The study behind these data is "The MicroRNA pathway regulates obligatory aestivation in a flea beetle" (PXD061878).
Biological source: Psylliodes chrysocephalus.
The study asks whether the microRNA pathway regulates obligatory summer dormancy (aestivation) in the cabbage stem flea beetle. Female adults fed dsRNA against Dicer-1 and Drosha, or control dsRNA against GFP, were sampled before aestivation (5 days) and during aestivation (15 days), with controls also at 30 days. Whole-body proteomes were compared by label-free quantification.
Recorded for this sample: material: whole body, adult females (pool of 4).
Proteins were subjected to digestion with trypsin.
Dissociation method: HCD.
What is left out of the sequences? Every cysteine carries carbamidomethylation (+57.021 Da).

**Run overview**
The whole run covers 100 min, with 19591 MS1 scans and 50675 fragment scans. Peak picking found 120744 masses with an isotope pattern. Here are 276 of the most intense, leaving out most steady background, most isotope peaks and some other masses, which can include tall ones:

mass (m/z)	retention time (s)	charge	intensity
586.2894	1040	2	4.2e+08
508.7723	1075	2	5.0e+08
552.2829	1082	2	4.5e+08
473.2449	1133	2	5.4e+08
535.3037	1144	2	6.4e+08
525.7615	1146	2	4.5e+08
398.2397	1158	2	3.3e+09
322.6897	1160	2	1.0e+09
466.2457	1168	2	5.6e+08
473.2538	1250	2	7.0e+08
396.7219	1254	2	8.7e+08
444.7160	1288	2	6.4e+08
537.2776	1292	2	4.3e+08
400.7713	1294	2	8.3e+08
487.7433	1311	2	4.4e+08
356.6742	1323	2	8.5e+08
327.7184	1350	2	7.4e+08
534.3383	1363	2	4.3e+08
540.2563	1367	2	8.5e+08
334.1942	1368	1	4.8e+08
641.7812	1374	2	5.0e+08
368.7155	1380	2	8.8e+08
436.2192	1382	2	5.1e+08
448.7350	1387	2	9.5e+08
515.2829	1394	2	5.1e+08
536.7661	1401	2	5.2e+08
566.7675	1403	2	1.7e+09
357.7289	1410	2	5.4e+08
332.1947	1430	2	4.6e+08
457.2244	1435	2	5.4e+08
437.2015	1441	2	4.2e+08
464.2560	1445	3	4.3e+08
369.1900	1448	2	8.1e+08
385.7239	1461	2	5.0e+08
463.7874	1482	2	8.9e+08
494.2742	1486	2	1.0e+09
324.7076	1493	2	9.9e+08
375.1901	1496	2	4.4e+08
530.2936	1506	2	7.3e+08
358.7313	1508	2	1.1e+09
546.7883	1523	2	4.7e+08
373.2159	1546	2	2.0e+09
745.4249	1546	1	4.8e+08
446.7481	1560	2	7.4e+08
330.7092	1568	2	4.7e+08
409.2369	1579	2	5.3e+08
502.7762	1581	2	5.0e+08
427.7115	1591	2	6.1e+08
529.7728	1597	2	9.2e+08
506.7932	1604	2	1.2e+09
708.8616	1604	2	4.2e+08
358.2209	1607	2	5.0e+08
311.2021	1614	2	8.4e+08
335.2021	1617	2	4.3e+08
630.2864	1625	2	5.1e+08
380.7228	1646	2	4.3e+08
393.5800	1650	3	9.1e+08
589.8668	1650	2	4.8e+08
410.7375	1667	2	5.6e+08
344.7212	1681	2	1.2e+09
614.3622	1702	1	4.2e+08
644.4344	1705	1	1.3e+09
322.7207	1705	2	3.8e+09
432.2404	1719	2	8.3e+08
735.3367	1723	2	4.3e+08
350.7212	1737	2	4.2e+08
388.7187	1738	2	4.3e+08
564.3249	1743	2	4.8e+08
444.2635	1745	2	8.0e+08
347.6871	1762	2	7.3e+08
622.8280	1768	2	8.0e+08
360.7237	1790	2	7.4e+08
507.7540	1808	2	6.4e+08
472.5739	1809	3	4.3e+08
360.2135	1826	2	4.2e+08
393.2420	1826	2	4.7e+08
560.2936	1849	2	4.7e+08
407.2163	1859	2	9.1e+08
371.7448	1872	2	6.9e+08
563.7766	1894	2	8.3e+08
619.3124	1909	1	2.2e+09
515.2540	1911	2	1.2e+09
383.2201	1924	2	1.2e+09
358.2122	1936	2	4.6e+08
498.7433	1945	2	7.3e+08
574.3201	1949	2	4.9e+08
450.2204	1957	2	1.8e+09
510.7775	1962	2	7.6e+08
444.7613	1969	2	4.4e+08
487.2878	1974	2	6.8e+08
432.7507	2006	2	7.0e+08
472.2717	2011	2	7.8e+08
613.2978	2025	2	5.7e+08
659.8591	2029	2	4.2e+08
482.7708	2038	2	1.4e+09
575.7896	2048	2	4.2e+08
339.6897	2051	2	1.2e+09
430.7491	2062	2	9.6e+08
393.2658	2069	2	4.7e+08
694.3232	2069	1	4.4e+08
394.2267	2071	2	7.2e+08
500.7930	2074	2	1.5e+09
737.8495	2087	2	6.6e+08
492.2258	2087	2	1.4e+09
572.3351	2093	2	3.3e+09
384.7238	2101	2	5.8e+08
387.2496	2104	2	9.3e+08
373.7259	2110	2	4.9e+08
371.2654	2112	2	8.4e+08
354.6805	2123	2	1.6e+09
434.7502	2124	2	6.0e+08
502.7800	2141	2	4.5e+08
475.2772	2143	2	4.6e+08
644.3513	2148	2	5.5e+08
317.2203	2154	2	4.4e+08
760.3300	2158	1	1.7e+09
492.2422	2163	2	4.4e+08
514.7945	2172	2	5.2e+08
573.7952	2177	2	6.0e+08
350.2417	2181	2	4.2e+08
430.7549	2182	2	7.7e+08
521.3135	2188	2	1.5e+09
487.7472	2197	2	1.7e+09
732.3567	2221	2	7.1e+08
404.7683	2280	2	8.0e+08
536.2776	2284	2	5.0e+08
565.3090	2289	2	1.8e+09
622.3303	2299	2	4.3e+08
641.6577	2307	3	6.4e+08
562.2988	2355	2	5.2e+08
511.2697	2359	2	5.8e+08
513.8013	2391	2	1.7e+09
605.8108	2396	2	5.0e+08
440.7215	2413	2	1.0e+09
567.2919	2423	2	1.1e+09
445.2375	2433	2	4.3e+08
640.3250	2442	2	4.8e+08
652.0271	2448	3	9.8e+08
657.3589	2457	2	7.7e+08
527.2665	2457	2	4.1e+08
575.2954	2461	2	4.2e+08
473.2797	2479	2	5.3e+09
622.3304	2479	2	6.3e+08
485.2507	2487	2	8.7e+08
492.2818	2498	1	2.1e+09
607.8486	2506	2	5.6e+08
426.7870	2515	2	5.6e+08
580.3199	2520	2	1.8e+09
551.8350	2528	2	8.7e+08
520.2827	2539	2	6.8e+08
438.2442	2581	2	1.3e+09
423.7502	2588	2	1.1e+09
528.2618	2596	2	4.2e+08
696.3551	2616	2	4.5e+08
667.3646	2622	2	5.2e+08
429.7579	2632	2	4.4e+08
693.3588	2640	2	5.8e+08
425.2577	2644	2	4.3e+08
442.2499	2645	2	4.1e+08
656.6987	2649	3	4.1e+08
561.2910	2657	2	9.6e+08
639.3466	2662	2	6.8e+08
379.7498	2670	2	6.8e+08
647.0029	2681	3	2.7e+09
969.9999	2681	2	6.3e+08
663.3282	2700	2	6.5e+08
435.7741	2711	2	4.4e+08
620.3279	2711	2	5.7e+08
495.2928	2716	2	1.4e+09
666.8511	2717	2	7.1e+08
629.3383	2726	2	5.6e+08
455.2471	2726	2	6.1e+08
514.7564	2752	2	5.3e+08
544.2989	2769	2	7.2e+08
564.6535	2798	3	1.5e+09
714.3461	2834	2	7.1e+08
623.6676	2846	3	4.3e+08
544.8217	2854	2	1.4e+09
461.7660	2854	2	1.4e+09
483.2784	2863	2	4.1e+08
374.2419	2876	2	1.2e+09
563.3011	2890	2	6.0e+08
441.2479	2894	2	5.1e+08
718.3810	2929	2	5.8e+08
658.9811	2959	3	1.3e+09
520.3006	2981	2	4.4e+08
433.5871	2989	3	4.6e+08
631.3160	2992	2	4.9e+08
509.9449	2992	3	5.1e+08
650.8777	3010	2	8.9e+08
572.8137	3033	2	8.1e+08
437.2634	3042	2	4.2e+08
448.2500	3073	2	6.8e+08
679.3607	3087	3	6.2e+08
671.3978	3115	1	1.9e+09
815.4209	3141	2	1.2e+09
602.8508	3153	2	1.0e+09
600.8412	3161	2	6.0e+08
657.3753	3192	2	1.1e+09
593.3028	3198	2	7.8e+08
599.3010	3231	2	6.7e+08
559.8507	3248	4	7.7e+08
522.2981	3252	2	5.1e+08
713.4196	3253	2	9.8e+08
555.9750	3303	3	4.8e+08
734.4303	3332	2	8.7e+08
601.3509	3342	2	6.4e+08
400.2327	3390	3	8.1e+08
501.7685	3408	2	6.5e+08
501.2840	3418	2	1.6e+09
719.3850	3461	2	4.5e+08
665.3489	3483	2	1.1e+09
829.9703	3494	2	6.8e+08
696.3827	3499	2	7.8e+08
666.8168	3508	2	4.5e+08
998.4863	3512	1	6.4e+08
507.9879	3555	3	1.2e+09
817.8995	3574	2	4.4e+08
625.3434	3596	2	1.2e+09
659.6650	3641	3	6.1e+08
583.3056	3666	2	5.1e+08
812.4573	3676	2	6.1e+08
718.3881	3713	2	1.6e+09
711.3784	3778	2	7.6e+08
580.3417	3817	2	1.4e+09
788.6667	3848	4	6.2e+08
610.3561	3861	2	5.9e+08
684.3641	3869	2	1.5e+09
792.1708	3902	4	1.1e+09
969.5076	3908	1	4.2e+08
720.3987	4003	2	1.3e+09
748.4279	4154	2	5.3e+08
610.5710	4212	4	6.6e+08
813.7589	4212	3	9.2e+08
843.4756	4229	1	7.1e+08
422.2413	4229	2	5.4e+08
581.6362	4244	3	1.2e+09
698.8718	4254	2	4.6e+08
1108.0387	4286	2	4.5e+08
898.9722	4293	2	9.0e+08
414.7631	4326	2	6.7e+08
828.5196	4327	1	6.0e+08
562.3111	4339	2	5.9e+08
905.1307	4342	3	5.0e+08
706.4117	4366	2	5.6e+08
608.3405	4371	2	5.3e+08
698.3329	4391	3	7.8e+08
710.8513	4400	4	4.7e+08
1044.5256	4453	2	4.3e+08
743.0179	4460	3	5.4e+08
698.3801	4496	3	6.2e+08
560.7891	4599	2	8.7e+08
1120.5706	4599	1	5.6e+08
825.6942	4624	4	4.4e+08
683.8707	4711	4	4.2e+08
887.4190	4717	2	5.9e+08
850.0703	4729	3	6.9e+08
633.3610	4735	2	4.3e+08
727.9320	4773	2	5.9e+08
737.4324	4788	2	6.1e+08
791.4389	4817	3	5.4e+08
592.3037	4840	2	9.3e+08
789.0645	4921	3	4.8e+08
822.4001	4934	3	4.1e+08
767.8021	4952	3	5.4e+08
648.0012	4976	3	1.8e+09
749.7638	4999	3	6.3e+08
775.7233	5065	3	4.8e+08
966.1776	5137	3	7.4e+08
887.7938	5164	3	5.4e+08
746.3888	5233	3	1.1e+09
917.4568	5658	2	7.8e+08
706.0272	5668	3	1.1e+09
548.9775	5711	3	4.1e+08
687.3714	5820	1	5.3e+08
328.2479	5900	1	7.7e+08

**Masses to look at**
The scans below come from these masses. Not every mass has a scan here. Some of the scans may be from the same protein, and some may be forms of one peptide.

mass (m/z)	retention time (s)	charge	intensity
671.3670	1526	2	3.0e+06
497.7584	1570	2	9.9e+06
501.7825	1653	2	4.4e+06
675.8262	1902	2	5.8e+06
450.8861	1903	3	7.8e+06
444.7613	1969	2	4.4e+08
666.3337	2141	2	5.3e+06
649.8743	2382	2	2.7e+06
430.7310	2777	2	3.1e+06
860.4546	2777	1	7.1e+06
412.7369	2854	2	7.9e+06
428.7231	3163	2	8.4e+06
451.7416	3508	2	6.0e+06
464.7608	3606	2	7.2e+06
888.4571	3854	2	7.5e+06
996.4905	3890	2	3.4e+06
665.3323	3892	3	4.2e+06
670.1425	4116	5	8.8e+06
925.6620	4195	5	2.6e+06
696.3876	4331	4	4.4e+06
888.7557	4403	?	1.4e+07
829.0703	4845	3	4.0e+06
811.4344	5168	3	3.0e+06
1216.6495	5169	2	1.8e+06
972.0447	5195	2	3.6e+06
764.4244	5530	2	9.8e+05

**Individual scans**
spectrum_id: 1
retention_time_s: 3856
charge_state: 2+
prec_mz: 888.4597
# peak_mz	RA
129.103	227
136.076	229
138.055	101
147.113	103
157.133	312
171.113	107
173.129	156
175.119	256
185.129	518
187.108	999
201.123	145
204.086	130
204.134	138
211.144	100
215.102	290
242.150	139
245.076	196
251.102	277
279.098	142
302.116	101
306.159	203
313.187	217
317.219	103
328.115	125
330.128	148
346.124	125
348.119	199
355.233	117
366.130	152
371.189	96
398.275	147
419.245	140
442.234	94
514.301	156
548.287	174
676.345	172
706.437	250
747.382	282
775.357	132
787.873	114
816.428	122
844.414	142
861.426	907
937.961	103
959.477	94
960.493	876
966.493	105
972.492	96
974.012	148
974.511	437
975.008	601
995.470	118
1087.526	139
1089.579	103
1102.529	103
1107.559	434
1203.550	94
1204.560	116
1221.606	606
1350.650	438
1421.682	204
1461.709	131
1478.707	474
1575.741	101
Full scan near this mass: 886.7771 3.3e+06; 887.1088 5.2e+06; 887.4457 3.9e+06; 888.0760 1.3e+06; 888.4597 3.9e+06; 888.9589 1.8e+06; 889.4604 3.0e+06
Annotated peaks: y1 = 175.119, y2 = 306.159, y3 = 419.245, y4 = 548.287, y5 = 676.345, y6 = 747.382, y7 = 861.426, y8 = 960.493, y9 = 1107.559, y10 = 1221.606, y11 = 1350.650, y12 = 1421.682, y13 = 1478.707, b2 = 185.129, b4 = 355.233, b8 = 816.428, a2 = 157.133, int LG = 171.113, int LGA = 242.150
Interpretation: ALLGAENFVNAQEIMR - high, 99%
From: Peptidase C45 hydrolase domain-containing protein (PSYICH_LOCUS11954, A0A9P0DAF0)

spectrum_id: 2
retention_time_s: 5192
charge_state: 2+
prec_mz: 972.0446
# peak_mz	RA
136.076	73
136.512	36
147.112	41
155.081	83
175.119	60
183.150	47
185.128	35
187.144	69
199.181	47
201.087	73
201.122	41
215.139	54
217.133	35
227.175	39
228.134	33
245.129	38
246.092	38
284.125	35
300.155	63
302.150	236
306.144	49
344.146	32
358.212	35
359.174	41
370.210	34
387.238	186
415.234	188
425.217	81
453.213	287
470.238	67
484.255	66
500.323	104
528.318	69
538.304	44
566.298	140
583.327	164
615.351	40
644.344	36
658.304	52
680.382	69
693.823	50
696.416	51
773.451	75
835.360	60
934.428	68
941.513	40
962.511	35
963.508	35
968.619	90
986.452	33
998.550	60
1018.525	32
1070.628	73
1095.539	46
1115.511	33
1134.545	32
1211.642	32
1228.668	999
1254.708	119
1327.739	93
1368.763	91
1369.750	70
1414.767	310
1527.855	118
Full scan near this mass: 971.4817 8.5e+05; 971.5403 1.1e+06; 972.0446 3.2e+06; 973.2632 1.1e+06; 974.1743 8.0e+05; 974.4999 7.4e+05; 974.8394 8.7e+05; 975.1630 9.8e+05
Annotated peaks: y1 = 175.119, y8 = 1018.525, y10 = 1228.668, y11 = 1327.739, y12 = 1414.767, y13 = 1527.855, b2 = 155.081, b3 = 302.150, b4 = 415.234, b5 = 528.318, b6 = 615.351, y10-NH3 = 1211.642, a4 = 387.238, a5 = 500.323, int TI-CO = 187.144, int LI-CO = 199.181, int IS = 201.122, int TI = 215.139, int PF-CO = 217.133, int LI = 227.175, int IN = 228.134, int PF = 245.129, int PFL = 358.212
Interpretation: GPFLISVPLSTIINWER via the M+1 peak - high, 99%
From: Chromodomain-helicase-DNA-binding protein Mi-2 homolog (PSYICH_LOCUS12268, A0A9P0D6I8)

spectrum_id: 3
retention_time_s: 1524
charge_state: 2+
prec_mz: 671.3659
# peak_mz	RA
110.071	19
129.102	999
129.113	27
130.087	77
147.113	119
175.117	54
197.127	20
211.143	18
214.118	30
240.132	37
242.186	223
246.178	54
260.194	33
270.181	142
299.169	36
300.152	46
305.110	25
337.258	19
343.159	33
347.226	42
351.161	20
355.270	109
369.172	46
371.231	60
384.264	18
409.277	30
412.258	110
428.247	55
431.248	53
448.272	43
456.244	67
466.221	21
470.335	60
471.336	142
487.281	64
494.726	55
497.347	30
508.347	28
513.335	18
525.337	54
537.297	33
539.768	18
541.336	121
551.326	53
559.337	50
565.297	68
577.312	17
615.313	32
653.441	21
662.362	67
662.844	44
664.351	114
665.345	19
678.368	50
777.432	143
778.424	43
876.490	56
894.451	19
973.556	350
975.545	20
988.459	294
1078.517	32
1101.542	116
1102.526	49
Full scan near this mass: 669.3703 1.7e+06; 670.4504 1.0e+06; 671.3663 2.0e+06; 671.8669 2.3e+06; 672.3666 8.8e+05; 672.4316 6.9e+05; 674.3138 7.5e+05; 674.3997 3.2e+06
Annotated peaks: y1 = 147.113, y2 = 246.178, y3 = 347.226, y4 = 448.272, y5 = 577.312, y6 = 664.351, y7 = 777.432, y8 = 876.490, y9 = 973.556, y9++ = 487.281, y10++ = 551.326, b3 = 369.172, b4 = 466.221, b5 = 565.297, b6 = 678.368, b8 = 894.451, y1-H2O = 129.102, y1-NH3 = 130.087, y4-NH3 = 431.248, b3-H2O = 351.161, b10-H2O = 1078.517, b10-H2O++ = 539.768, a5 = 537.297, p-H2O++ = 662.362, p-NH3++ = 662.844
Interpretation: [Gln->pyro-Glu]-QEKPVLSETTVK - high, 99%
From: Ankyrin-2 (PSYICH_LOCUS9290, A0A9P0CU19)

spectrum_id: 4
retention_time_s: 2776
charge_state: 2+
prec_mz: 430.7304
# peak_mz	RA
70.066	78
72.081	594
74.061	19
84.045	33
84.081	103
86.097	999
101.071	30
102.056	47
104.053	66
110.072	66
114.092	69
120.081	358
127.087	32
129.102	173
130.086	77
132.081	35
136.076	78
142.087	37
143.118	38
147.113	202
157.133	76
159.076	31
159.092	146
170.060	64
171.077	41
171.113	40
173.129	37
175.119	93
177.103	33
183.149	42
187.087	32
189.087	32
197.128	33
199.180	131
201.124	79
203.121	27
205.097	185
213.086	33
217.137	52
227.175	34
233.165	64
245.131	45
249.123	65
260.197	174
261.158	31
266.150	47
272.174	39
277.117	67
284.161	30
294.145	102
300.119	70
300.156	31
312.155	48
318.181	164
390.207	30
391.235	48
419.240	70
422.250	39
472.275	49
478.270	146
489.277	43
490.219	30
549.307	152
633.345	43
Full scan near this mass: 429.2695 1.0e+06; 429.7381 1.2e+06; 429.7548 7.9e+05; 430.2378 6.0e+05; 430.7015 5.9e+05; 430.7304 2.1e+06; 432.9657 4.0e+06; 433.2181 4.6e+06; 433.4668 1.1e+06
Annotated peaks: y1 = 147.113, y2 = 260.197, y3 = 391.235, y4 = 478.270, y5 = 549.307, b2 = 213.086, b3 = 312.155, y1-H2O = 129.102, y1-NH3 = 130.086, y5-H2O++ = 266.150, b3-H2O = 294.145, a1 = 84.045, a3 = 284.161, int VA-CO = 143.118, int AS = 159.076, int VA = 171.113, int TV-CO = 173.129, int TV = 201.124, int ML-CO = 217.137, int ML = 245.131, immonium V = 72.081, immonium T = 74.061, immonium K-NH3 = 84.081, immonium L/I = 86.097, immonium Q = 101.071, immonium M = 104.053
Interpretation: [Gln->pyro-Glu]-QTVASMLK - high, 99%
From: Eukaryotic translation initiation factor 3 subunit K (PSYICH_LOCUS5714, A0A9P0CS99)

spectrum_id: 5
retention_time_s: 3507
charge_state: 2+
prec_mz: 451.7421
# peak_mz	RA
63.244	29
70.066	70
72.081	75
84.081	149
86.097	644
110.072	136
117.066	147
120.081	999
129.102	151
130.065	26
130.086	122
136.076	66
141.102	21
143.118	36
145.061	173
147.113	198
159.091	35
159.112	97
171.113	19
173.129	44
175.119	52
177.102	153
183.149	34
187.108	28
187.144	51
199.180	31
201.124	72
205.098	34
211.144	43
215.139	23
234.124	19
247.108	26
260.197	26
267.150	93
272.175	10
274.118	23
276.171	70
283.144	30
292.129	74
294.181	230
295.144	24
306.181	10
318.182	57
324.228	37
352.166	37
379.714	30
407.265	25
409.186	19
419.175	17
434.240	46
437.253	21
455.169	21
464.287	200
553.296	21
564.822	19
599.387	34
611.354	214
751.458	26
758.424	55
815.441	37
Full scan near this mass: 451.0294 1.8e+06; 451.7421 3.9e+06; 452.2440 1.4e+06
Annotated peaks: y1 = 147.113, y2 = 294.181, y3 = 407.265, y4 = 464.287, y5 = 611.354, y5++ = 306.181, y6 = 758.424, y6++ = 379.714, y7 = 815.441, b2 = 145.061, b3 = 292.129, y1-H2O = 129.102, y1-NH3 = 130.086, y2-H2O = 276.171, b3-H2O = 274.118, a2 = 117.066, int GI-CO = 143.118, int GI = 171.113, int GF-CO = 177.102, int GF = 205.098, int FF-CO = 267.150, int FF = 295.144, int FGI = 318.182, int GFF = 352.166, int GFFG = 409.186, immonium K-NH3 = 84.081, immonium L/I = 86.097, immonium F = 120.081
Interpretation: SGFFGIFK - high, 99%
From: Ankyrin-2 (PSYICH_LOCUS9290, A0A9P0CU19)

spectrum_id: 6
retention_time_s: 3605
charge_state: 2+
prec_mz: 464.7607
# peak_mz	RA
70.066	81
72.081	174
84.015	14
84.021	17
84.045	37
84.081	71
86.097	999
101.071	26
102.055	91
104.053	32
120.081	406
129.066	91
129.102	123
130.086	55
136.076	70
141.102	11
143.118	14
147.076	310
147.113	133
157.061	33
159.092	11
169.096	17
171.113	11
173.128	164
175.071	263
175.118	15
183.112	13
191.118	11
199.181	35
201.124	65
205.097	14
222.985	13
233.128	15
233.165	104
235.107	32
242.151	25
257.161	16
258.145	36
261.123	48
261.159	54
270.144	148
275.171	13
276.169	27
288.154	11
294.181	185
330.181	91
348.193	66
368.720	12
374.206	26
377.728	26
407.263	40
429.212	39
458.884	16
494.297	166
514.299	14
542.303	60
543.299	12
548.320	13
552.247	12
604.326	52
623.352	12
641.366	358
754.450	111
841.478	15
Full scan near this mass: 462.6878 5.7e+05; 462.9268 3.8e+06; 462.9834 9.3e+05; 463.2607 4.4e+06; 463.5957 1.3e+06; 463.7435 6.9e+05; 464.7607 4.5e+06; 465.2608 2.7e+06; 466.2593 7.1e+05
Annotated peaks: y1 = 147.113, y2 = 294.181, y3 = 407.263, y4 = 494.297, y5 = 641.366, y6 = 754.450, y6++ = 377.728, y7 = 841.478, b2 = 175.071, b3 = 288.154, y1-H2O = 129.102, y1-NH3 = 130.086, y2-H2O = 276.169, y5-H2O = 623.352, y6-H2O++ = 368.720, b2-H2O = 157.061, b3-H2O = 270.144, a2 = 147.076, int SI-CO = 173.128, int SI-H2O = 183.112, int SI = 201.124, int IF-CO = 233.165, int FS = 235.107, int IF = 261.159, int SIF-H2O = 330.181, int SIF = 348.193, immonium K-NH3 = 84.081, immonium L/I = 86.097, immonium F = 120.081
Interpretation: SSIFSLFK - high, 99%
From: Ankyrin-2 (PSYICH_LOCUS9290, A0A9P0CU19)

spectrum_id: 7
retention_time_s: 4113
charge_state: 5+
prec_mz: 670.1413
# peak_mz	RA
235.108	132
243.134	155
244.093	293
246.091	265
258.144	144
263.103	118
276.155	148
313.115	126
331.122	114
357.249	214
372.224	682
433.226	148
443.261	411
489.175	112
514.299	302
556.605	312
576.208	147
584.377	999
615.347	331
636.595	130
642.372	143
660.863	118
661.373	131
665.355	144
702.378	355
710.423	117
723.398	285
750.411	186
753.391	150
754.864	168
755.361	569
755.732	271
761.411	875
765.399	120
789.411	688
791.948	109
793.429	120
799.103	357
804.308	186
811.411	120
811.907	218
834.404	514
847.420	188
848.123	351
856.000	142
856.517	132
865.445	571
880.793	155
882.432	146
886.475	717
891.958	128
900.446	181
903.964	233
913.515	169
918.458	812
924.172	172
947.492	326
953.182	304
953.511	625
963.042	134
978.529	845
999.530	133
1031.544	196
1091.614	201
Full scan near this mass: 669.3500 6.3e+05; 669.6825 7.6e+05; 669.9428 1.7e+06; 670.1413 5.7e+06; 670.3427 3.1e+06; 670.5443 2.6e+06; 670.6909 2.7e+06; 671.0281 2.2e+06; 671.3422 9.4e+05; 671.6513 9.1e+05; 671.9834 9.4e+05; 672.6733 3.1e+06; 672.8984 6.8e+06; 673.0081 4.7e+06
Annotated peaks: y2 = 276.155, y10++ = 584.377, y12++ = 710.423, y13++ = 791.948, y14++ = 856.000, y15++ = 913.515, y16++ = 963.042, y16+++ = 642.372, y18+++ = 723.398, y19+++ = 761.411, y20+++ = 799.103, y21+++ = 848.123, y22+++ = 886.475, y23+++ = 924.172, y24+++ = 953.182, b2 = 246.091, b4 = 489.175, b5 = 576.208, b7 = 804.308, y2-H2O = 258.144, y24+++ iso1 = 953.511
Interpretation: NMNESIDFLNNEVDKYHDVRPIISIIEK via the M+1 peak - fairly high, 85%; NMNESIDFLN[Deamidated]NEVDKYHDVRPIISIIEK - very low, 5%; NMNESIDFLNN[Deamidated]EVDKYHDVRPIISIIEK - very low, 5%
The extra dalton could be deamidation or an isotope peak.
From: Ankyrin-2 (PSYICH_LOCUS9290, A0A9P0CU19)

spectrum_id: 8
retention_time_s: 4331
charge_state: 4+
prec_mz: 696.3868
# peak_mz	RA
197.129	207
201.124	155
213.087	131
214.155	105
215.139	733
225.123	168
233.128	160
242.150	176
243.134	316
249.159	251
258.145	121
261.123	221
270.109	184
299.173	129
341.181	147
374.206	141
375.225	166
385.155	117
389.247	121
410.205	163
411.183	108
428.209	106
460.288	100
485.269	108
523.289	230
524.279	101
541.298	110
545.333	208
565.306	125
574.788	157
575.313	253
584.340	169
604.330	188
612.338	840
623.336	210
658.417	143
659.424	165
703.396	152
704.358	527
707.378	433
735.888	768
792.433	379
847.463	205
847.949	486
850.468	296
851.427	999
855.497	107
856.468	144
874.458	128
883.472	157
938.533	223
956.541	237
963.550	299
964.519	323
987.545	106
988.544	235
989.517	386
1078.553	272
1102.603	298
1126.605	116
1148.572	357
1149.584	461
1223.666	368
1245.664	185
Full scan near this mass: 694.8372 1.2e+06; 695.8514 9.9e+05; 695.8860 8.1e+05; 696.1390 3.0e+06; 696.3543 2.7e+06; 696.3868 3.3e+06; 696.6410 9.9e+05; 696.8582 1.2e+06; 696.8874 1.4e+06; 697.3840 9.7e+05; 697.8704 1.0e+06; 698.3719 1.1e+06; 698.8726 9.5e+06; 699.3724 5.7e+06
Annotated peaks: y8 = 989.517, y9 = 1102.603, y12++ = 707.378, y13++ = 735.888, y14++ = 792.433, y15++ = 856.468, b4 = 485.269, b5 = 584.340, b8 = 855.497, b9 = 956.541, y2-H2O = 258.145, y15-H2O++ = 847.463, y15-NH3++ = 847.949, b9-H2O = 938.533, int GPD = 270.109, int QLG = 299.173
Interpretation: VKQEVITGTIQLGPDVLDDIEKLEK via the M+2 peak - fairly high, 85%
From: Ankyrin-2 (PSYICH_LOCUS9290, A0A9P0CU19)

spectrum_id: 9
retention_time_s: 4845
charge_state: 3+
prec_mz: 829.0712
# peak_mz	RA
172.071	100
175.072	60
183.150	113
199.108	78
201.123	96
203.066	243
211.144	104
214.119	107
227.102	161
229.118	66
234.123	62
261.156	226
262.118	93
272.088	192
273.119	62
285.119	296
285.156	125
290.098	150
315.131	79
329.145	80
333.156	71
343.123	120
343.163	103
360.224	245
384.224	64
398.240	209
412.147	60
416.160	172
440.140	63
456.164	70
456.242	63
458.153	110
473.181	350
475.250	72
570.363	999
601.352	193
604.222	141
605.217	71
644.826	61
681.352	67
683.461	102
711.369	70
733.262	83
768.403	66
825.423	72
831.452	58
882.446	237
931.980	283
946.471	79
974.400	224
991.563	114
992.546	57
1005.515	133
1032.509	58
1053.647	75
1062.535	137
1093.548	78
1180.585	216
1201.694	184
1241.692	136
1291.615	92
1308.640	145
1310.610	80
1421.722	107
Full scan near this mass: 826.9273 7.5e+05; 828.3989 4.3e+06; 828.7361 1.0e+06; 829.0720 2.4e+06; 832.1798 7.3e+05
Annotated peaks: y3 = 360.224, y4 = 475.250, y7 = 831.452, y9 = 1093.548, y10 = 1180.585, y11 = 1308.640, y12 = 1421.722, y12++ = 711.369, y14++ = 825.423, y15++ = 882.446, y16++ = 931.980, y17++ = 1005.515, y18++ = 1062.535, b2 = 203.066, b3 = 290.098, y11-NH3 = 1291.615, b3-H2O = 272.088, b4-H2O = 343.123, b5-NH3 = 458.153, b6-NH3 = 605.217, a2 = 175.072, int SAN = 273.119, int VND = 329.145, int ANF = 333.156, int NDL = 343.163
Interpretation: SDSANFVNDLLQSFDDKLDNVK via the M+1 peak - high, 99%
From: Ankyrin-2 (PSYICH_LOCUS9290, A0A9P0CU19)

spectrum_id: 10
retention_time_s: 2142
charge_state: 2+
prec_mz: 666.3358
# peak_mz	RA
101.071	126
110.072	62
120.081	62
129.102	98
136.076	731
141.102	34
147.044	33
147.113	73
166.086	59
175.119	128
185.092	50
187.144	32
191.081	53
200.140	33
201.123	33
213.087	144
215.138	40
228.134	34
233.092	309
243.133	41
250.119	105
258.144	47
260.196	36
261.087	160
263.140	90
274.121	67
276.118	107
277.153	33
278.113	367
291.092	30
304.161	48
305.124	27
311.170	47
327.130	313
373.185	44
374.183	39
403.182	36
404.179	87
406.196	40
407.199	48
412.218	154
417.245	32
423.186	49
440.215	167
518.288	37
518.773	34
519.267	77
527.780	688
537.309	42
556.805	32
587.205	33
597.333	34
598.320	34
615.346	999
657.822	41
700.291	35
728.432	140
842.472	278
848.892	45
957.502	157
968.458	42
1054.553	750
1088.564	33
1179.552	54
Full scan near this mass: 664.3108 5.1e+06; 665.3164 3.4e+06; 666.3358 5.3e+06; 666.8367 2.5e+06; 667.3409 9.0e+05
Annotated peaks: y1 = 175.119, y2 = 304.161, y3 = 417.245, y4 = 518.288, y5 = 615.346, y6 = 728.432, y7 = 842.472, y8 = 957.502, y9 = 1054.553, y9++ = 527.780, b2 = 278.113, y5-H2O = 597.333, y5-NH3 = 598.320, y9-H2O++ = 518.773, y9-NH3++ = 519.267, b2-NH3 = 261.087, b5-NH3 = 587.205, b6-NH3 = 700.291, a2 = 250.119, p-NH3++ = 657.822, int PD-CO = 185.092, int TL-CO = 187.144, int NL-CO = 200.140, int PD = 213.087, int TL = 215.138, int NL = 228.134, int LE = 243.133, int NPD = 327.130, int PDNL = 440.215, immonium Y = 136.076
Interpretation: YNPDNLPTLER - high, 99%
From: Eukaryotic translation initiation factor 3 subunit K (PSYICH_LOCUS5714, A0A9P0CS99)

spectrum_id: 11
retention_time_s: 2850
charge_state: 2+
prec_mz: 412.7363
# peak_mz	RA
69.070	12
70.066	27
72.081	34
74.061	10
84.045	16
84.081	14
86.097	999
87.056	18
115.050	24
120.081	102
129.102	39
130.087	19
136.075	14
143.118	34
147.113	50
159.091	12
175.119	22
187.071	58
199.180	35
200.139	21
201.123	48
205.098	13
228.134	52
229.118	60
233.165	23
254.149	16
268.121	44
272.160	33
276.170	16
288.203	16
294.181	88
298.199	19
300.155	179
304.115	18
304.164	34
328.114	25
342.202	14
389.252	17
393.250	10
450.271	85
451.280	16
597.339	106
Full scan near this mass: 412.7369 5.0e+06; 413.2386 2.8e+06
Annotated peaks: y1 = 147.113, y2 = 294.181, y3 = 393.250, y4 = 450.271, y5 = 597.339, b2 = 115.050, b3 = 228.134, y1-H2O = 129.102, y1-NH3 = 130.087, y2-H2O = 276.170, a2 = 87.056, a3 = 200.139, int FG = 205.098, int FGV = 304.164, immonium V = 72.081, immonium K-NH3 = 84.081, immonium L/I = 86.097, immonium F = 120.081
Interpretation: GGIFGVFK - high, 99%
From: Ankyrin-2 (PSYICH_LOCUS9290, A0A9P0CU19)

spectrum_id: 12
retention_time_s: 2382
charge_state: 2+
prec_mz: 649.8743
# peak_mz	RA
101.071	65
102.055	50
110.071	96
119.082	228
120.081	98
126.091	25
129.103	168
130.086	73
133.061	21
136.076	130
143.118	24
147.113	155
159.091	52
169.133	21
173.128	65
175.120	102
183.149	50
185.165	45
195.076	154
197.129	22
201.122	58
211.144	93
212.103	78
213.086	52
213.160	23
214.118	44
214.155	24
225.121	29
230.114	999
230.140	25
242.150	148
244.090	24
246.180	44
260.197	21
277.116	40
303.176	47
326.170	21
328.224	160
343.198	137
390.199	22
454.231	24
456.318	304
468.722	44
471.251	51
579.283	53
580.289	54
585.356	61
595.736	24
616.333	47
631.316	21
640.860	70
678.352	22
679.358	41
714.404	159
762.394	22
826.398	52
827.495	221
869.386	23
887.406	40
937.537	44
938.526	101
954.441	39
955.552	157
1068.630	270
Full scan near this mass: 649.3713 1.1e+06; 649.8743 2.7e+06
Annotated peaks: y1 = 147.113, y2 = 246.180, y4 = 456.318, y5 = 585.356, y6 = 714.404, y7 = 827.495, y8 = 955.552, y9 = 1068.630, b2 = 230.114, b3 = 343.198, b4 = 471.251, y1-H2O = 129.103, y1-NH3 = 130.086, y8-H2O = 937.537, y8-NH3 = 938.526, b2-H2O = 212.103, b2-NH3 = 213.086, b3-NH3 = 326.170, b4-NH3 = 454.231, p-NH3++ = 640.860, int PL-CO = 183.149, int LV-CO = 185.165, int PL = 211.144, int LV = 213.160, int QI-CO = 214.155, int QI = 242.150, immonium Q = 101.071, immonium E = 102.055
Interpretation: TQIQIEEPLVK via the M+1 peak - high, 99%
From: Ankyrin-2 (PSYICH_LOCUS9290, A0A9P0CU19)

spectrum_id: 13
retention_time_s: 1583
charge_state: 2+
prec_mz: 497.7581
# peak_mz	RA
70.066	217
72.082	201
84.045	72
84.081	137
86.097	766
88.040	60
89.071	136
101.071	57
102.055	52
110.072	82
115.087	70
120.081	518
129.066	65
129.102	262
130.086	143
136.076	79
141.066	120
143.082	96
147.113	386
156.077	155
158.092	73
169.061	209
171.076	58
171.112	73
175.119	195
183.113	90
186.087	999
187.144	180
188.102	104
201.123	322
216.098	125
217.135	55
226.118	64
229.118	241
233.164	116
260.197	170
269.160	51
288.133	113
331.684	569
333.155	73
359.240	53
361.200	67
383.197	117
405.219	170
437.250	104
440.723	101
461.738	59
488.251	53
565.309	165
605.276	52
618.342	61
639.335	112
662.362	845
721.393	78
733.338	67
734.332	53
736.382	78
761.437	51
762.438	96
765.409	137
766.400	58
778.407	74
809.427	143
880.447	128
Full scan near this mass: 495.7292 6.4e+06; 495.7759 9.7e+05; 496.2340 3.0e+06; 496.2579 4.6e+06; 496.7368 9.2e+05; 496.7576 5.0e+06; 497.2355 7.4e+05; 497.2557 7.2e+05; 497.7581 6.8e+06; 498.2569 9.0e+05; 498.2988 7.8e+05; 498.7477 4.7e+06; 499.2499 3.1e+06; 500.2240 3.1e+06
Annotated peaks: y1 = 175.119, y3 = 437.250, y4 = 565.309, y5 = 662.362, y5++ = 331.684, y6 = 809.427, y6++ = 405.219, b2 = 186.087, b3 = 333.155, b2-NH3 = 169.061, a2 = 158.092, int PQ = 226.118, int PQYV = 488.251, immonium P = 70.066, immonium V = 72.082, immonium Q-NH3 = 84.045, immonium Q = 101.071, immonium F = 120.081, immonium Y = 136.076
Interpretation: ANFPQYVR - high, 99%
From: Peptidase C45 hydrolase domain-containing protein (PSYICH_LOCUS11954, A0A9P0DAF0)

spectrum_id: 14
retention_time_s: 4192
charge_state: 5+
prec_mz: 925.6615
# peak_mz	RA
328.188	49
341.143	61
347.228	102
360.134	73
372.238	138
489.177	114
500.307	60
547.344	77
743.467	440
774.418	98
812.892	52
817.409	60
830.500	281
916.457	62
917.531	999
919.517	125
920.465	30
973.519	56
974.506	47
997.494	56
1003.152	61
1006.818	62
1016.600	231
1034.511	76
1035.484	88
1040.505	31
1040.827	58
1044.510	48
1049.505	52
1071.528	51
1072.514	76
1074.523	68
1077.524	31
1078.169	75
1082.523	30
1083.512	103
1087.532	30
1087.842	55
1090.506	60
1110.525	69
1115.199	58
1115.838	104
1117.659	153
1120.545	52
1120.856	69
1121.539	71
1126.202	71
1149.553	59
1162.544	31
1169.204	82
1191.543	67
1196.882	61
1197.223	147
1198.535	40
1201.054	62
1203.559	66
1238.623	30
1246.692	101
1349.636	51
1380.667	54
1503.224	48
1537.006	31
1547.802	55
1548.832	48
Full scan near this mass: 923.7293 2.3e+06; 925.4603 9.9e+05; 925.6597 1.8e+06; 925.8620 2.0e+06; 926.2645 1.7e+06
Annotated peaks: y3 = 347.228, y5 = 547.344, y7 = 743.467, y7++ = 372.238, y8 = 830.500, y9 = 917.531, y10 = 1016.600, y11 = 1117.659, y12 = 1246.692, b3 = 360.134, b4 = 489.177, b25++ = 1503.224, b26+++ = 1040.505, b27+++ = 1083.512, b28+++ = 1126.202, b29+++ = 1169.204
Interpretation: NMNESIDFLNNEVDKYHDVRPIIFTNEQETVSSPVTVSIK via the M+2 peak - medium, 80%; NMNESIDFLNNEVDKYHDVRPIIFTN[Deamidated]EQETVSSPVTVSIK via the M+1 peak - very low, 5%
The extra dalton could be deamidation or an isotope peak.
From: Ankyrin-2 (PSYICH_LOCUS9290, A0A9P0CU19)

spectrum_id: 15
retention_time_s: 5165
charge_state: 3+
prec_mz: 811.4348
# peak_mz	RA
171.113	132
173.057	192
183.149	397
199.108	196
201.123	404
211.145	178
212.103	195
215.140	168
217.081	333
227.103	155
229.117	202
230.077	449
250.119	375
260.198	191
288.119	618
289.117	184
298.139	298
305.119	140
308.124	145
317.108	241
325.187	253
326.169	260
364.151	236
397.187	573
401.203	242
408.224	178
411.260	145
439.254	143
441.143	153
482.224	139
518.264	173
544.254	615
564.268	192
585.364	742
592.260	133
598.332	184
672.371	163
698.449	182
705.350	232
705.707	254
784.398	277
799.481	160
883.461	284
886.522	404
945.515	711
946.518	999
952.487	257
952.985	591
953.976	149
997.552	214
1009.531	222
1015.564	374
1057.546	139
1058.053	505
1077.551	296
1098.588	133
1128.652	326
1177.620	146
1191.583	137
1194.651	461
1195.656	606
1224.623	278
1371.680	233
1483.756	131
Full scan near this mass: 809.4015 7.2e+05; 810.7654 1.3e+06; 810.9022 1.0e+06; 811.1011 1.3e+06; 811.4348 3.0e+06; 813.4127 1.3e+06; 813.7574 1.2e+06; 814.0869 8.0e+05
Annotated peaks: y2 = 260.198, y5 = 585.364, y6 = 698.449, y7 = 799.481, y8 = 886.522, y9 = 1015.564, y10 = 1128.652, b2 = 229.117, b5 = 592.260, b6 = 705.350, y9-H2O = 997.552, b3-H2O = 298.139, b7-H2O = 784.398, a2 = 201.123, a5 = 564.268, int PLD = 326.169, int SFE = 364.151, int LPLD = 439.254
Interpretation: EVSFEIPEATTVIESTLPLDIK via the M+1 peak - fairly high, 90%
From: Ankyrin-2 (PSYICH_LOCUS9290, A0A9P0CU19)

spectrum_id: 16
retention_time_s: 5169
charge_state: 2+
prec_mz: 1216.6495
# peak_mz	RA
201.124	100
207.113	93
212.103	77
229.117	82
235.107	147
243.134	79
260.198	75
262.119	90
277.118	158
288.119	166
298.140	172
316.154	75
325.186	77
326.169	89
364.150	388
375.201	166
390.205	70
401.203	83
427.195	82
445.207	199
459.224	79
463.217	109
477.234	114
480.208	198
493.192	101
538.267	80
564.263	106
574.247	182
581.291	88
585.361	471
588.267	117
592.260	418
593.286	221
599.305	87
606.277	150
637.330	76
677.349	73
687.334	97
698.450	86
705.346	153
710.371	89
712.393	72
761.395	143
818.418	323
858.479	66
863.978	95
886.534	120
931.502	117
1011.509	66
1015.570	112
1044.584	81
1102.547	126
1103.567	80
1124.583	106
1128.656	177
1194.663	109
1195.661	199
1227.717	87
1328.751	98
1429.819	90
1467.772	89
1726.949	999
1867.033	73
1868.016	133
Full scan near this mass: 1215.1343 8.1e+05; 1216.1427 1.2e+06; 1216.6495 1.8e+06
Annotated peaks: y2 = 260.198, y5 = 585.361, y6 = 698.450, y8 = 886.534, y9 = 1015.570, y10 = 1128.656, y11 = 1227.717, y12 = 1328.751, y13 = 1429.819, y16 = 1726.949, y16++ = 863.978, b2 = 229.117, b3 = 316.154, b4 = 463.217, b5 = 592.260, b6 = 705.346, b3-H2O = 298.140, b4-H2O = 445.207, b5-H2O = 574.247, b6-H2O = 687.334, a2 = 201.124, a5 = 564.263, a6 = 677.349, int SF-CO = 207.113, int SF = 235.107, int EI = 243.134, int FE = 277.118, int PLD = 326.169, int SFE = 364.150, int FEI = 390.205, int SFEI = 477.234, int PEATTV = 599.305
Interpretation: EVSFEIPEATTVIESTLPLDIK via the M+1 peak - high, 99%
From: Ankyrin-2 (PSYICH_LOCUS9290, A0A9P0CU19)

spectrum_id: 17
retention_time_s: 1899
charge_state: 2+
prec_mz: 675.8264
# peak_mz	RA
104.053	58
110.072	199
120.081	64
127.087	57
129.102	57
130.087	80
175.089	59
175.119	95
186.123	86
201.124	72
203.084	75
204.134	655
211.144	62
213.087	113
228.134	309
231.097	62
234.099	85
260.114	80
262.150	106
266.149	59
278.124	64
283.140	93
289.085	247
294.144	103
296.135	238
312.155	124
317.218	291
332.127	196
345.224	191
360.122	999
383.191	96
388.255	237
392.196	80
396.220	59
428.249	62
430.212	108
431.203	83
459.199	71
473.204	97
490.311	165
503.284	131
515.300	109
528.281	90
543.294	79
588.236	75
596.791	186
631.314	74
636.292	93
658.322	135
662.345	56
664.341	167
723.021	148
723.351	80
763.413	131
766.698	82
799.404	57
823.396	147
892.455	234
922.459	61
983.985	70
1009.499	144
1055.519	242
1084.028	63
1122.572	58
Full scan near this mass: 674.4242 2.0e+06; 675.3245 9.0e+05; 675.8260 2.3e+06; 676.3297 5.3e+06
Annotated peaks: y1 = 175.119, y3 = 345.224, y6 = 664.341, y7 = 763.413, y8 = 892.455, y9 = 1055.519, y10++ = 596.791, b3 = 296.135, b4 = 459.199, b5 = 588.236, b3-H2O = 278.124, a4 = 431.203, immonium H = 110.072, immonium F = 120.081
Interpretation: GTHYEVGFDIGR - high, 99%
From: Peptidase C45 hydrolase domain-containing protein (PSYICH_LOCUS11954, A0A9P0DAF0)

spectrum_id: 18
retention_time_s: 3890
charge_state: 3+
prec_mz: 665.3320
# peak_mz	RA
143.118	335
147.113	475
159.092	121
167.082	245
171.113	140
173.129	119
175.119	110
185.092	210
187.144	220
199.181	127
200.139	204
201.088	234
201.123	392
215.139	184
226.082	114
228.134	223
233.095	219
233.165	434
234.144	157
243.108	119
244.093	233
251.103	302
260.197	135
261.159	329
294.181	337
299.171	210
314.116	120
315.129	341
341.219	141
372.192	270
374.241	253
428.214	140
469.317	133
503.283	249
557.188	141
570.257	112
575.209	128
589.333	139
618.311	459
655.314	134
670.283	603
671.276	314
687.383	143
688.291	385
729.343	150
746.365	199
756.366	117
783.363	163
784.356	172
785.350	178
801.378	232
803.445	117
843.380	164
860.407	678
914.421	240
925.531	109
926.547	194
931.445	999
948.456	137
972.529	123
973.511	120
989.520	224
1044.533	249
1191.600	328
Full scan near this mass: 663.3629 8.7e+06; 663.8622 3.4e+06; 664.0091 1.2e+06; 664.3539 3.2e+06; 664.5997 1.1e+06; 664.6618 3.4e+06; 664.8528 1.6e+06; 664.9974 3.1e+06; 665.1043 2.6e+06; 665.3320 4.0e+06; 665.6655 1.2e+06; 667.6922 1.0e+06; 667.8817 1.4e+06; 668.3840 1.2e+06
Annotated peaks: y1 = 147.113, y2 = 260.197, y3 = 374.241, y4 = 503.283, y5 = 618.311, y6 = 746.365, y7 = 860.407, y8 = 931.445, y9 = 1044.533, y10 = 1191.600, b5 = 575.209, b6 = 688.291, b7 = 801.378, b8 = 948.456, y6-NH3 = 729.343, y7-NH3 = 843.380, y8-NH3 = 914.421, b3-H2O = 314.116, b6-H2O = 670.283, b6-NH3 = 671.276, b7-H2O = 783.363, b7-NH3 = 784.356, a2 = 233.095, int NL-CO = 200.139, int AE = 201.088, int EN-H2O = 226.082, int NL = 228.134, int IF-CO = 233.165, int NQ = 243.108, int EN = 244.093, int IF = 261.159, int IAN = 299.171, int AEN = 315.129, int NLI = 341.219, int AENL = 428.214
Interpretation: EMAENLIFIANQDENIK via the M+2 peak - high, 99%
From: Eukaryotic translation initiation factor 3 subunit K (PSYICH_LOCUS5714, A0A9P0CS99)

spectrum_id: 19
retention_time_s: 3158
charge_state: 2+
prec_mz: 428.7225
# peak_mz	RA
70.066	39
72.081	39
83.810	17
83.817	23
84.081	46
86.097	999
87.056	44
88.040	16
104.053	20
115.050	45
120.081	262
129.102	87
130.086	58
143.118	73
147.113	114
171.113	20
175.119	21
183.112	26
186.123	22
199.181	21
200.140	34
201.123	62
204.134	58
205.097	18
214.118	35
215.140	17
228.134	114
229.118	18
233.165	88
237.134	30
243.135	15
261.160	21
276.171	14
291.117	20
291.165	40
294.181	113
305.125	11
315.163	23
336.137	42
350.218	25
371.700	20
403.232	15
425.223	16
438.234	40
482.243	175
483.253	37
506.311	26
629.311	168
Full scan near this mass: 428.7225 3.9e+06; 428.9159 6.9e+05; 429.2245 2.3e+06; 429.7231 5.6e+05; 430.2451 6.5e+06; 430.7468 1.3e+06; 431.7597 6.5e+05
Annotated peaks: y1 = 147.113, y2 = 294.181, y3 = 425.223, y4 = 482.243, y5 = 629.311, y6++ = 371.700, b2 = 115.050, b3 = 228.134, y1-H2O = 129.102, y1-NH3 = 130.086, y2-H2O = 276.171, a2 = 87.056, a3 = 200.140, int GL-CO = 143.118, int GL = 171.113, int FG = 205.097, int LF-CO = 233.165, int LF = 261.160, int FGM = 336.137, immonium K-NH3 = 84.081, immonium L/I = 86.097, immonium M = 104.053, immonium F = 120.081
Interpretation: GGLFGMFK - high, 99%
From: Ankyrin-2 (PSYICH_LOCUS9290, A0A9P0CU19)
Looks chimeric with: VHLVGIDIFSGK [z=3] - y2 = 204.134, b2 = 237.134, y3 = 291.165, b3 = 350.218, y4 = 438.234, b5 = 506.311

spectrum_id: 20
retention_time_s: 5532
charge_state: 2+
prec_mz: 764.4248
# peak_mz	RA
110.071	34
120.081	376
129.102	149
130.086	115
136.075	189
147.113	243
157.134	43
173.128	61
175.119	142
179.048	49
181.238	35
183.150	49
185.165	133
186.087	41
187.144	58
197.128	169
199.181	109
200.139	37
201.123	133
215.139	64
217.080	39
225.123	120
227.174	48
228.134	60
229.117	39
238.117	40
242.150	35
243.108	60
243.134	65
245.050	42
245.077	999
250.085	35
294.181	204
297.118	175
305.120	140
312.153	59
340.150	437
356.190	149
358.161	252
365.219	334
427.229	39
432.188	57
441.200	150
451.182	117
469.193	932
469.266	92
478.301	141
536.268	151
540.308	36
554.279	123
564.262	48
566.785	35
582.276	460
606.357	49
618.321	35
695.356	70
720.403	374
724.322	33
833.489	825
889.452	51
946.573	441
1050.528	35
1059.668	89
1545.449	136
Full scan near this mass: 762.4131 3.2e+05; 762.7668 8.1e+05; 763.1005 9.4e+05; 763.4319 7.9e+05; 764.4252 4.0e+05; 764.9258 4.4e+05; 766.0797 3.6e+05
Annotated peaks: y1 = 147.113, y2 = 294.181, y3 = 365.219, y4 = 478.301, y5 = 606.357, y6 = 720.403, y7 = 833.489, y8 = 946.573, b2 = 225.123, b3 = 340.150, b4 = 469.193, b5 = 582.276, b6 = 695.356, y1-H2O = 129.102, y1-NH3 = 130.086, b4-H2O = 451.182, b5-H2O = 564.262, a2 = 197.128, a3 = 312.153, a4 = 441.200, a5 = 554.279, int LI-CO = 199.181, int LN-CO = 200.139, int LD-CO = 201.123, int EL-CO = 215.139, int DE-CO = 217.080, int LI = 227.174, int LN = 228.134, int LD = 229.117, int QI = 242.150, int NQ = 243.108, int EL = 243.134, int DE = 245.077, int LNQ = 356.190, int LDE = 358.161, int NQIA = 427.229, immonium F = 120.081
Interpretation: [Gln->pyro-Glu]-QLDELILNQIAFK - high, 99%
From: Transcription factor Dp-1 (PSYICH_LOCUS1430, A0A9P0CF05)

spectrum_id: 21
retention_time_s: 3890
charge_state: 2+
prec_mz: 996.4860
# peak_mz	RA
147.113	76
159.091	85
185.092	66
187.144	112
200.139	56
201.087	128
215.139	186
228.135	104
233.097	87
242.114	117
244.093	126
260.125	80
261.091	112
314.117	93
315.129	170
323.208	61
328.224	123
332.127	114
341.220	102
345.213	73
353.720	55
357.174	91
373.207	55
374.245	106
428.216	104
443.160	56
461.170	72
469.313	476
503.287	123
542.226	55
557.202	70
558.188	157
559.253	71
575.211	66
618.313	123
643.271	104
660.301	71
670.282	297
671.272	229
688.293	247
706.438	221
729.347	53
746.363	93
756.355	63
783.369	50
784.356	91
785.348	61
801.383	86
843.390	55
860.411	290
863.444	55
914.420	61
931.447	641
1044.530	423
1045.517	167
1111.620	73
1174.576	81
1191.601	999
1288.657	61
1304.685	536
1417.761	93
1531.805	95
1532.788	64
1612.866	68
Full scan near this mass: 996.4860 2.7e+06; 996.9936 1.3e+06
Annotated peaks: y1 = 147.113, y3 = 374.245, y4 = 503.287, y5 = 618.313, y6 = 746.363, y7 = 860.411, y8 = 931.447, y9 = 1044.530, y10 = 1191.601, y11 = 1304.685, y12 = 1417.761, y13 = 1531.805, b2 = 261.091, b3 = 332.127, b4 = 461.170, b5 = 575.211, b6 = 688.293, b7 = 801.383, y6-NH3 = 729.347, y7-NH3 = 843.390, y8-NH3 = 914.420, y10-NH3 = 1174.576, b3-H2O = 314.117, b4-H2O = 443.160, b5-H2O = 557.202, b5-NH3 = 558.188, b6-H2O = 670.282, b6-NH3 = 671.272, b7-H2O = 783.369, b7-NH3 = 784.356, a2 = 233.097, a6 = 660.301, int NL-CO = 200.139, int AE = 201.087, int NL = 228.135, int EN = 244.093, int AEN = 315.129, int NLI = 341.220, int ENL = 357.174, int AENL = 428.216
Interpretation: EMAENLIFIANQDENIK - fairly high, 90%
From: Eukaryotic translation initiation factor 3 subunit K (PSYICH_LOCUS5714, A0A9P0CS99)

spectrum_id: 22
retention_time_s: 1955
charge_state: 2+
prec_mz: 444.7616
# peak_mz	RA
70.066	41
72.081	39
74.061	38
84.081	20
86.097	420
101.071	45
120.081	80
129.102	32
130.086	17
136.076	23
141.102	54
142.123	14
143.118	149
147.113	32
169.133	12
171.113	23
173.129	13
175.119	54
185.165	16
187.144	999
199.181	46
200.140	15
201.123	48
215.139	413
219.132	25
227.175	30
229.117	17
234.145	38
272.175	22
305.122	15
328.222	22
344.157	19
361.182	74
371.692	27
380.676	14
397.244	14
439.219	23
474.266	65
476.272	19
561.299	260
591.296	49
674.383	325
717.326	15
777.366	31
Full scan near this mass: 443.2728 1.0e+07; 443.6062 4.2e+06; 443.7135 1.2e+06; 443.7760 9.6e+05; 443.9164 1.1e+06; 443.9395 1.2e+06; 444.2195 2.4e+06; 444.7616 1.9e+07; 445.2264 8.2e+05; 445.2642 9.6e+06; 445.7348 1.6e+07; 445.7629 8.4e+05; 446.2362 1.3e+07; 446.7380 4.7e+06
Annotated peaks: y1 = 175.119, y4 = 561.299, y5 = 674.383, b2 = 215.139, b3 = 328.222, a1 = 74.061, a2 = 187.144, int II-CO = 199.181, int II = 227.175, immonium K-NH3 = 84.081, immonium L/I = 86.097
Interpretation: TIIEKER - low, 45%
From: Transcription factor Dp-1 (PSYICH_LOCUS1430, A0A9P0CF05), if the peptide is right

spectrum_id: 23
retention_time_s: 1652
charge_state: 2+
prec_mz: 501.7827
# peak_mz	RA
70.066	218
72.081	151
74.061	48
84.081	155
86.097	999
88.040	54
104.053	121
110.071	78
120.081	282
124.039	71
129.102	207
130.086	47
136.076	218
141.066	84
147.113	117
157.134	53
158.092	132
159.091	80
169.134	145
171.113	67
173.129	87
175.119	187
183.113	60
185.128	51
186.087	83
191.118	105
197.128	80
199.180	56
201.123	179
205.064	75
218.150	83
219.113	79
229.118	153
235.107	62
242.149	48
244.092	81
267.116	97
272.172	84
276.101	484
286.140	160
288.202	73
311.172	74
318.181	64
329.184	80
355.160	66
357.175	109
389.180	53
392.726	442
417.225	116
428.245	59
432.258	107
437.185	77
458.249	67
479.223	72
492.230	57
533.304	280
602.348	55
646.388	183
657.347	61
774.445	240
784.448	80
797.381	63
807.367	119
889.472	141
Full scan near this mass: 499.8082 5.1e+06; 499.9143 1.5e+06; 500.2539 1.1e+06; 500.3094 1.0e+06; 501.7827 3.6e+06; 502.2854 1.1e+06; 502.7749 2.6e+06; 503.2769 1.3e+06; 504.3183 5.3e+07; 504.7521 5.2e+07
Annotated peaks: y1 = 175.119, y2 = 288.202, y4 = 432.258, y5 = 533.304, y6 = 646.388, y8 = 774.445, y9 = 889.472, b2 = 229.118, b3 = 286.140, b4 = 357.175, y1-NH3 = 158.092, a2 = 201.123, a4 = 329.184, int GAI = 242.149, int DGA = 244.092, immonium T = 74.061, immonium L/I = 86.097, immonium D = 88.040
Interpretation: IDGAITGSLR - high, 99%
From: Chromodomain-helicase-DNA-binding protein Mi-2 homolog (PSYICH_LOCUS12268, A0A9P0D6I8)

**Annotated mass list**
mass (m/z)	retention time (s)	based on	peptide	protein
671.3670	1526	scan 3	[Gln->pyro-Glu]-QEKPVLSETTVK	Ankyrin-2 (A0A9P0CU19)
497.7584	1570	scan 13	ANFPQYVR	Peptidase C45 hydrolase domain-containing protein (A0A9P0DAF0)
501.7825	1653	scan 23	IDGAITGSLR	Chromodomain-helicase-DNA-binding protein Mi-2 homolog (A0A9P0D6I8)
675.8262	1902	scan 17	GTHYEVGFDIGR	Peptidase C45 hydrolase domain-containing protein (A0A9P0DAF0)
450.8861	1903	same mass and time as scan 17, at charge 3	GTHYEVGFDIGR	Peptidase C45 hydrolase domain-containing protein (A0A9P0DAF0)
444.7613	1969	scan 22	TIIEKER (only a guess)	Transcription factor Dp-1 (A0A9P0CF05), if the peptide is right
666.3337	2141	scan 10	YNPDNLPTLER	Eukaryotic translation initiation factor 3 subunit K (A0A9P0CS99)
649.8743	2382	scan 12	TQIQIEEPLVK via the M+1 peak	Ankyrin-2 (A0A9P0CU19)
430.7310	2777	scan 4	[Gln->pyro-Glu]-QTVASMLK	Eukaryotic translation initiation factor 3 subunit K (A0A9P0CS99)
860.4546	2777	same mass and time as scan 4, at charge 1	[Gln->pyro-Glu]-QTVASMLK	Eukaryotic translation initiation factor 3 subunit K (A0A9P0CS99)
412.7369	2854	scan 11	GGIFGVFK	Ankyrin-2 (A0A9P0CU19)
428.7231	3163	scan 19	GGLFGMFK	Ankyrin-2 (A0A9P0CU19)
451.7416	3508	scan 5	SGFFGIFK	Ankyrin-2 (A0A9P0CU19)
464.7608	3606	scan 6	SSIFSLFK	Ankyrin-2 (A0A9P0CU19)
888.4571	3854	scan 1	ALLGAENFVNAQEIMR	Peptidase C45 hydrolase domain-containing protein (A0A9P0DAF0)
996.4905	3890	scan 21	EMAENLIFIANQDENIK	Eukaryotic translation initiation factor 3 subunit K (A0A9P0CS99)
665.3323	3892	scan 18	EMAENLIFIANQDENIK via the M+2 peak	Eukaryotic translation initiation factor 3 subunit K (A0A9P0CS99)
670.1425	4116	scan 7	NMNESIDFLNNEVDKYHDVRPIISIIEK via the M+1 peak	Ankyrin-2 (A0A9P0CU19)
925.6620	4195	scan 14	NMNESIDFLNNEVDKYHDVRPIIFTNEQETVSSPVTVSIK via the M+2 peak (uncertain)	Ankyrin-2 (A0A9P0CU19)
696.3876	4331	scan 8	VKQEVITGTIQLGPDVLDDIEKLEK via the M+2 peak	Ankyrin-2 (A0A9P0CU19)
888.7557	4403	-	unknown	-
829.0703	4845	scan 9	SDSANFVNDLLQSFDDKLDNVK via the M+1 peak	Ankyrin-2 (A0A9P0CU19)
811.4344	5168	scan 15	EVSFEIPEATTVIESTLPLDIK via the M+1 peak	Ankyrin-2 (A0A9P0CU19)
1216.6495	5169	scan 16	EVSFEIPEATTVIESTLPLDIK via the M+1 peak	Ankyrin-2 (A0A9P0CU19)
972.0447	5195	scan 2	GPFLISVPLSTIINWER via the M+1 peak	Chromodomain-helicase-DNA-binding protein Mi-2 homolog (A0A9P0D6I8)
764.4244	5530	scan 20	[Gln->pyro-Glu]-QLDELILNQIAFK	Transcription factor Dp-1 (A0A9P0CF05)

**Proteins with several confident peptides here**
- Scans 1, 13 and 17: 3 peptides of Peptidase C45 hydrolase domain-containing protein (PSYICH_LOCUS11954, A0A9P0DAF0). These scans cover residues 25-36, 78-85 and 222-237 of its 393 residues.
- Scans 2 and 23: 2 peptides of Chromodomain-helicase-DNA-binding protein Mi-2 homolog (PSYICH_LOCUS12268, A0A9P0D6I8). These scans cover residues 776-792 and 1094-1103 of its 2016 residues.
- Scans 3, 5, 6, 7, 8, 9, 11, 12, 14, 15, 16 and 19: 11 peptides of Ankyrin-2 (PSYICH_LOCUS9290, A0A9P0CU19). These scans cover residues 3538-3545, 4116-4155, 4717-4756, 5702-5712, 5741-5748, 5831-5838, 6639-6646, 7247-7271, 7601-7622 and 7637-7658 of its 8567 residues.
- Scans 4, 10, 18 and 21: 3 peptides of Eukaryotic translation initiation factor 3 subunit K (PSYICH_LOCUS5714, A0A9P0CS99). These scans cover residues 7-14, 19-29 and 179-195 of its 216 residues.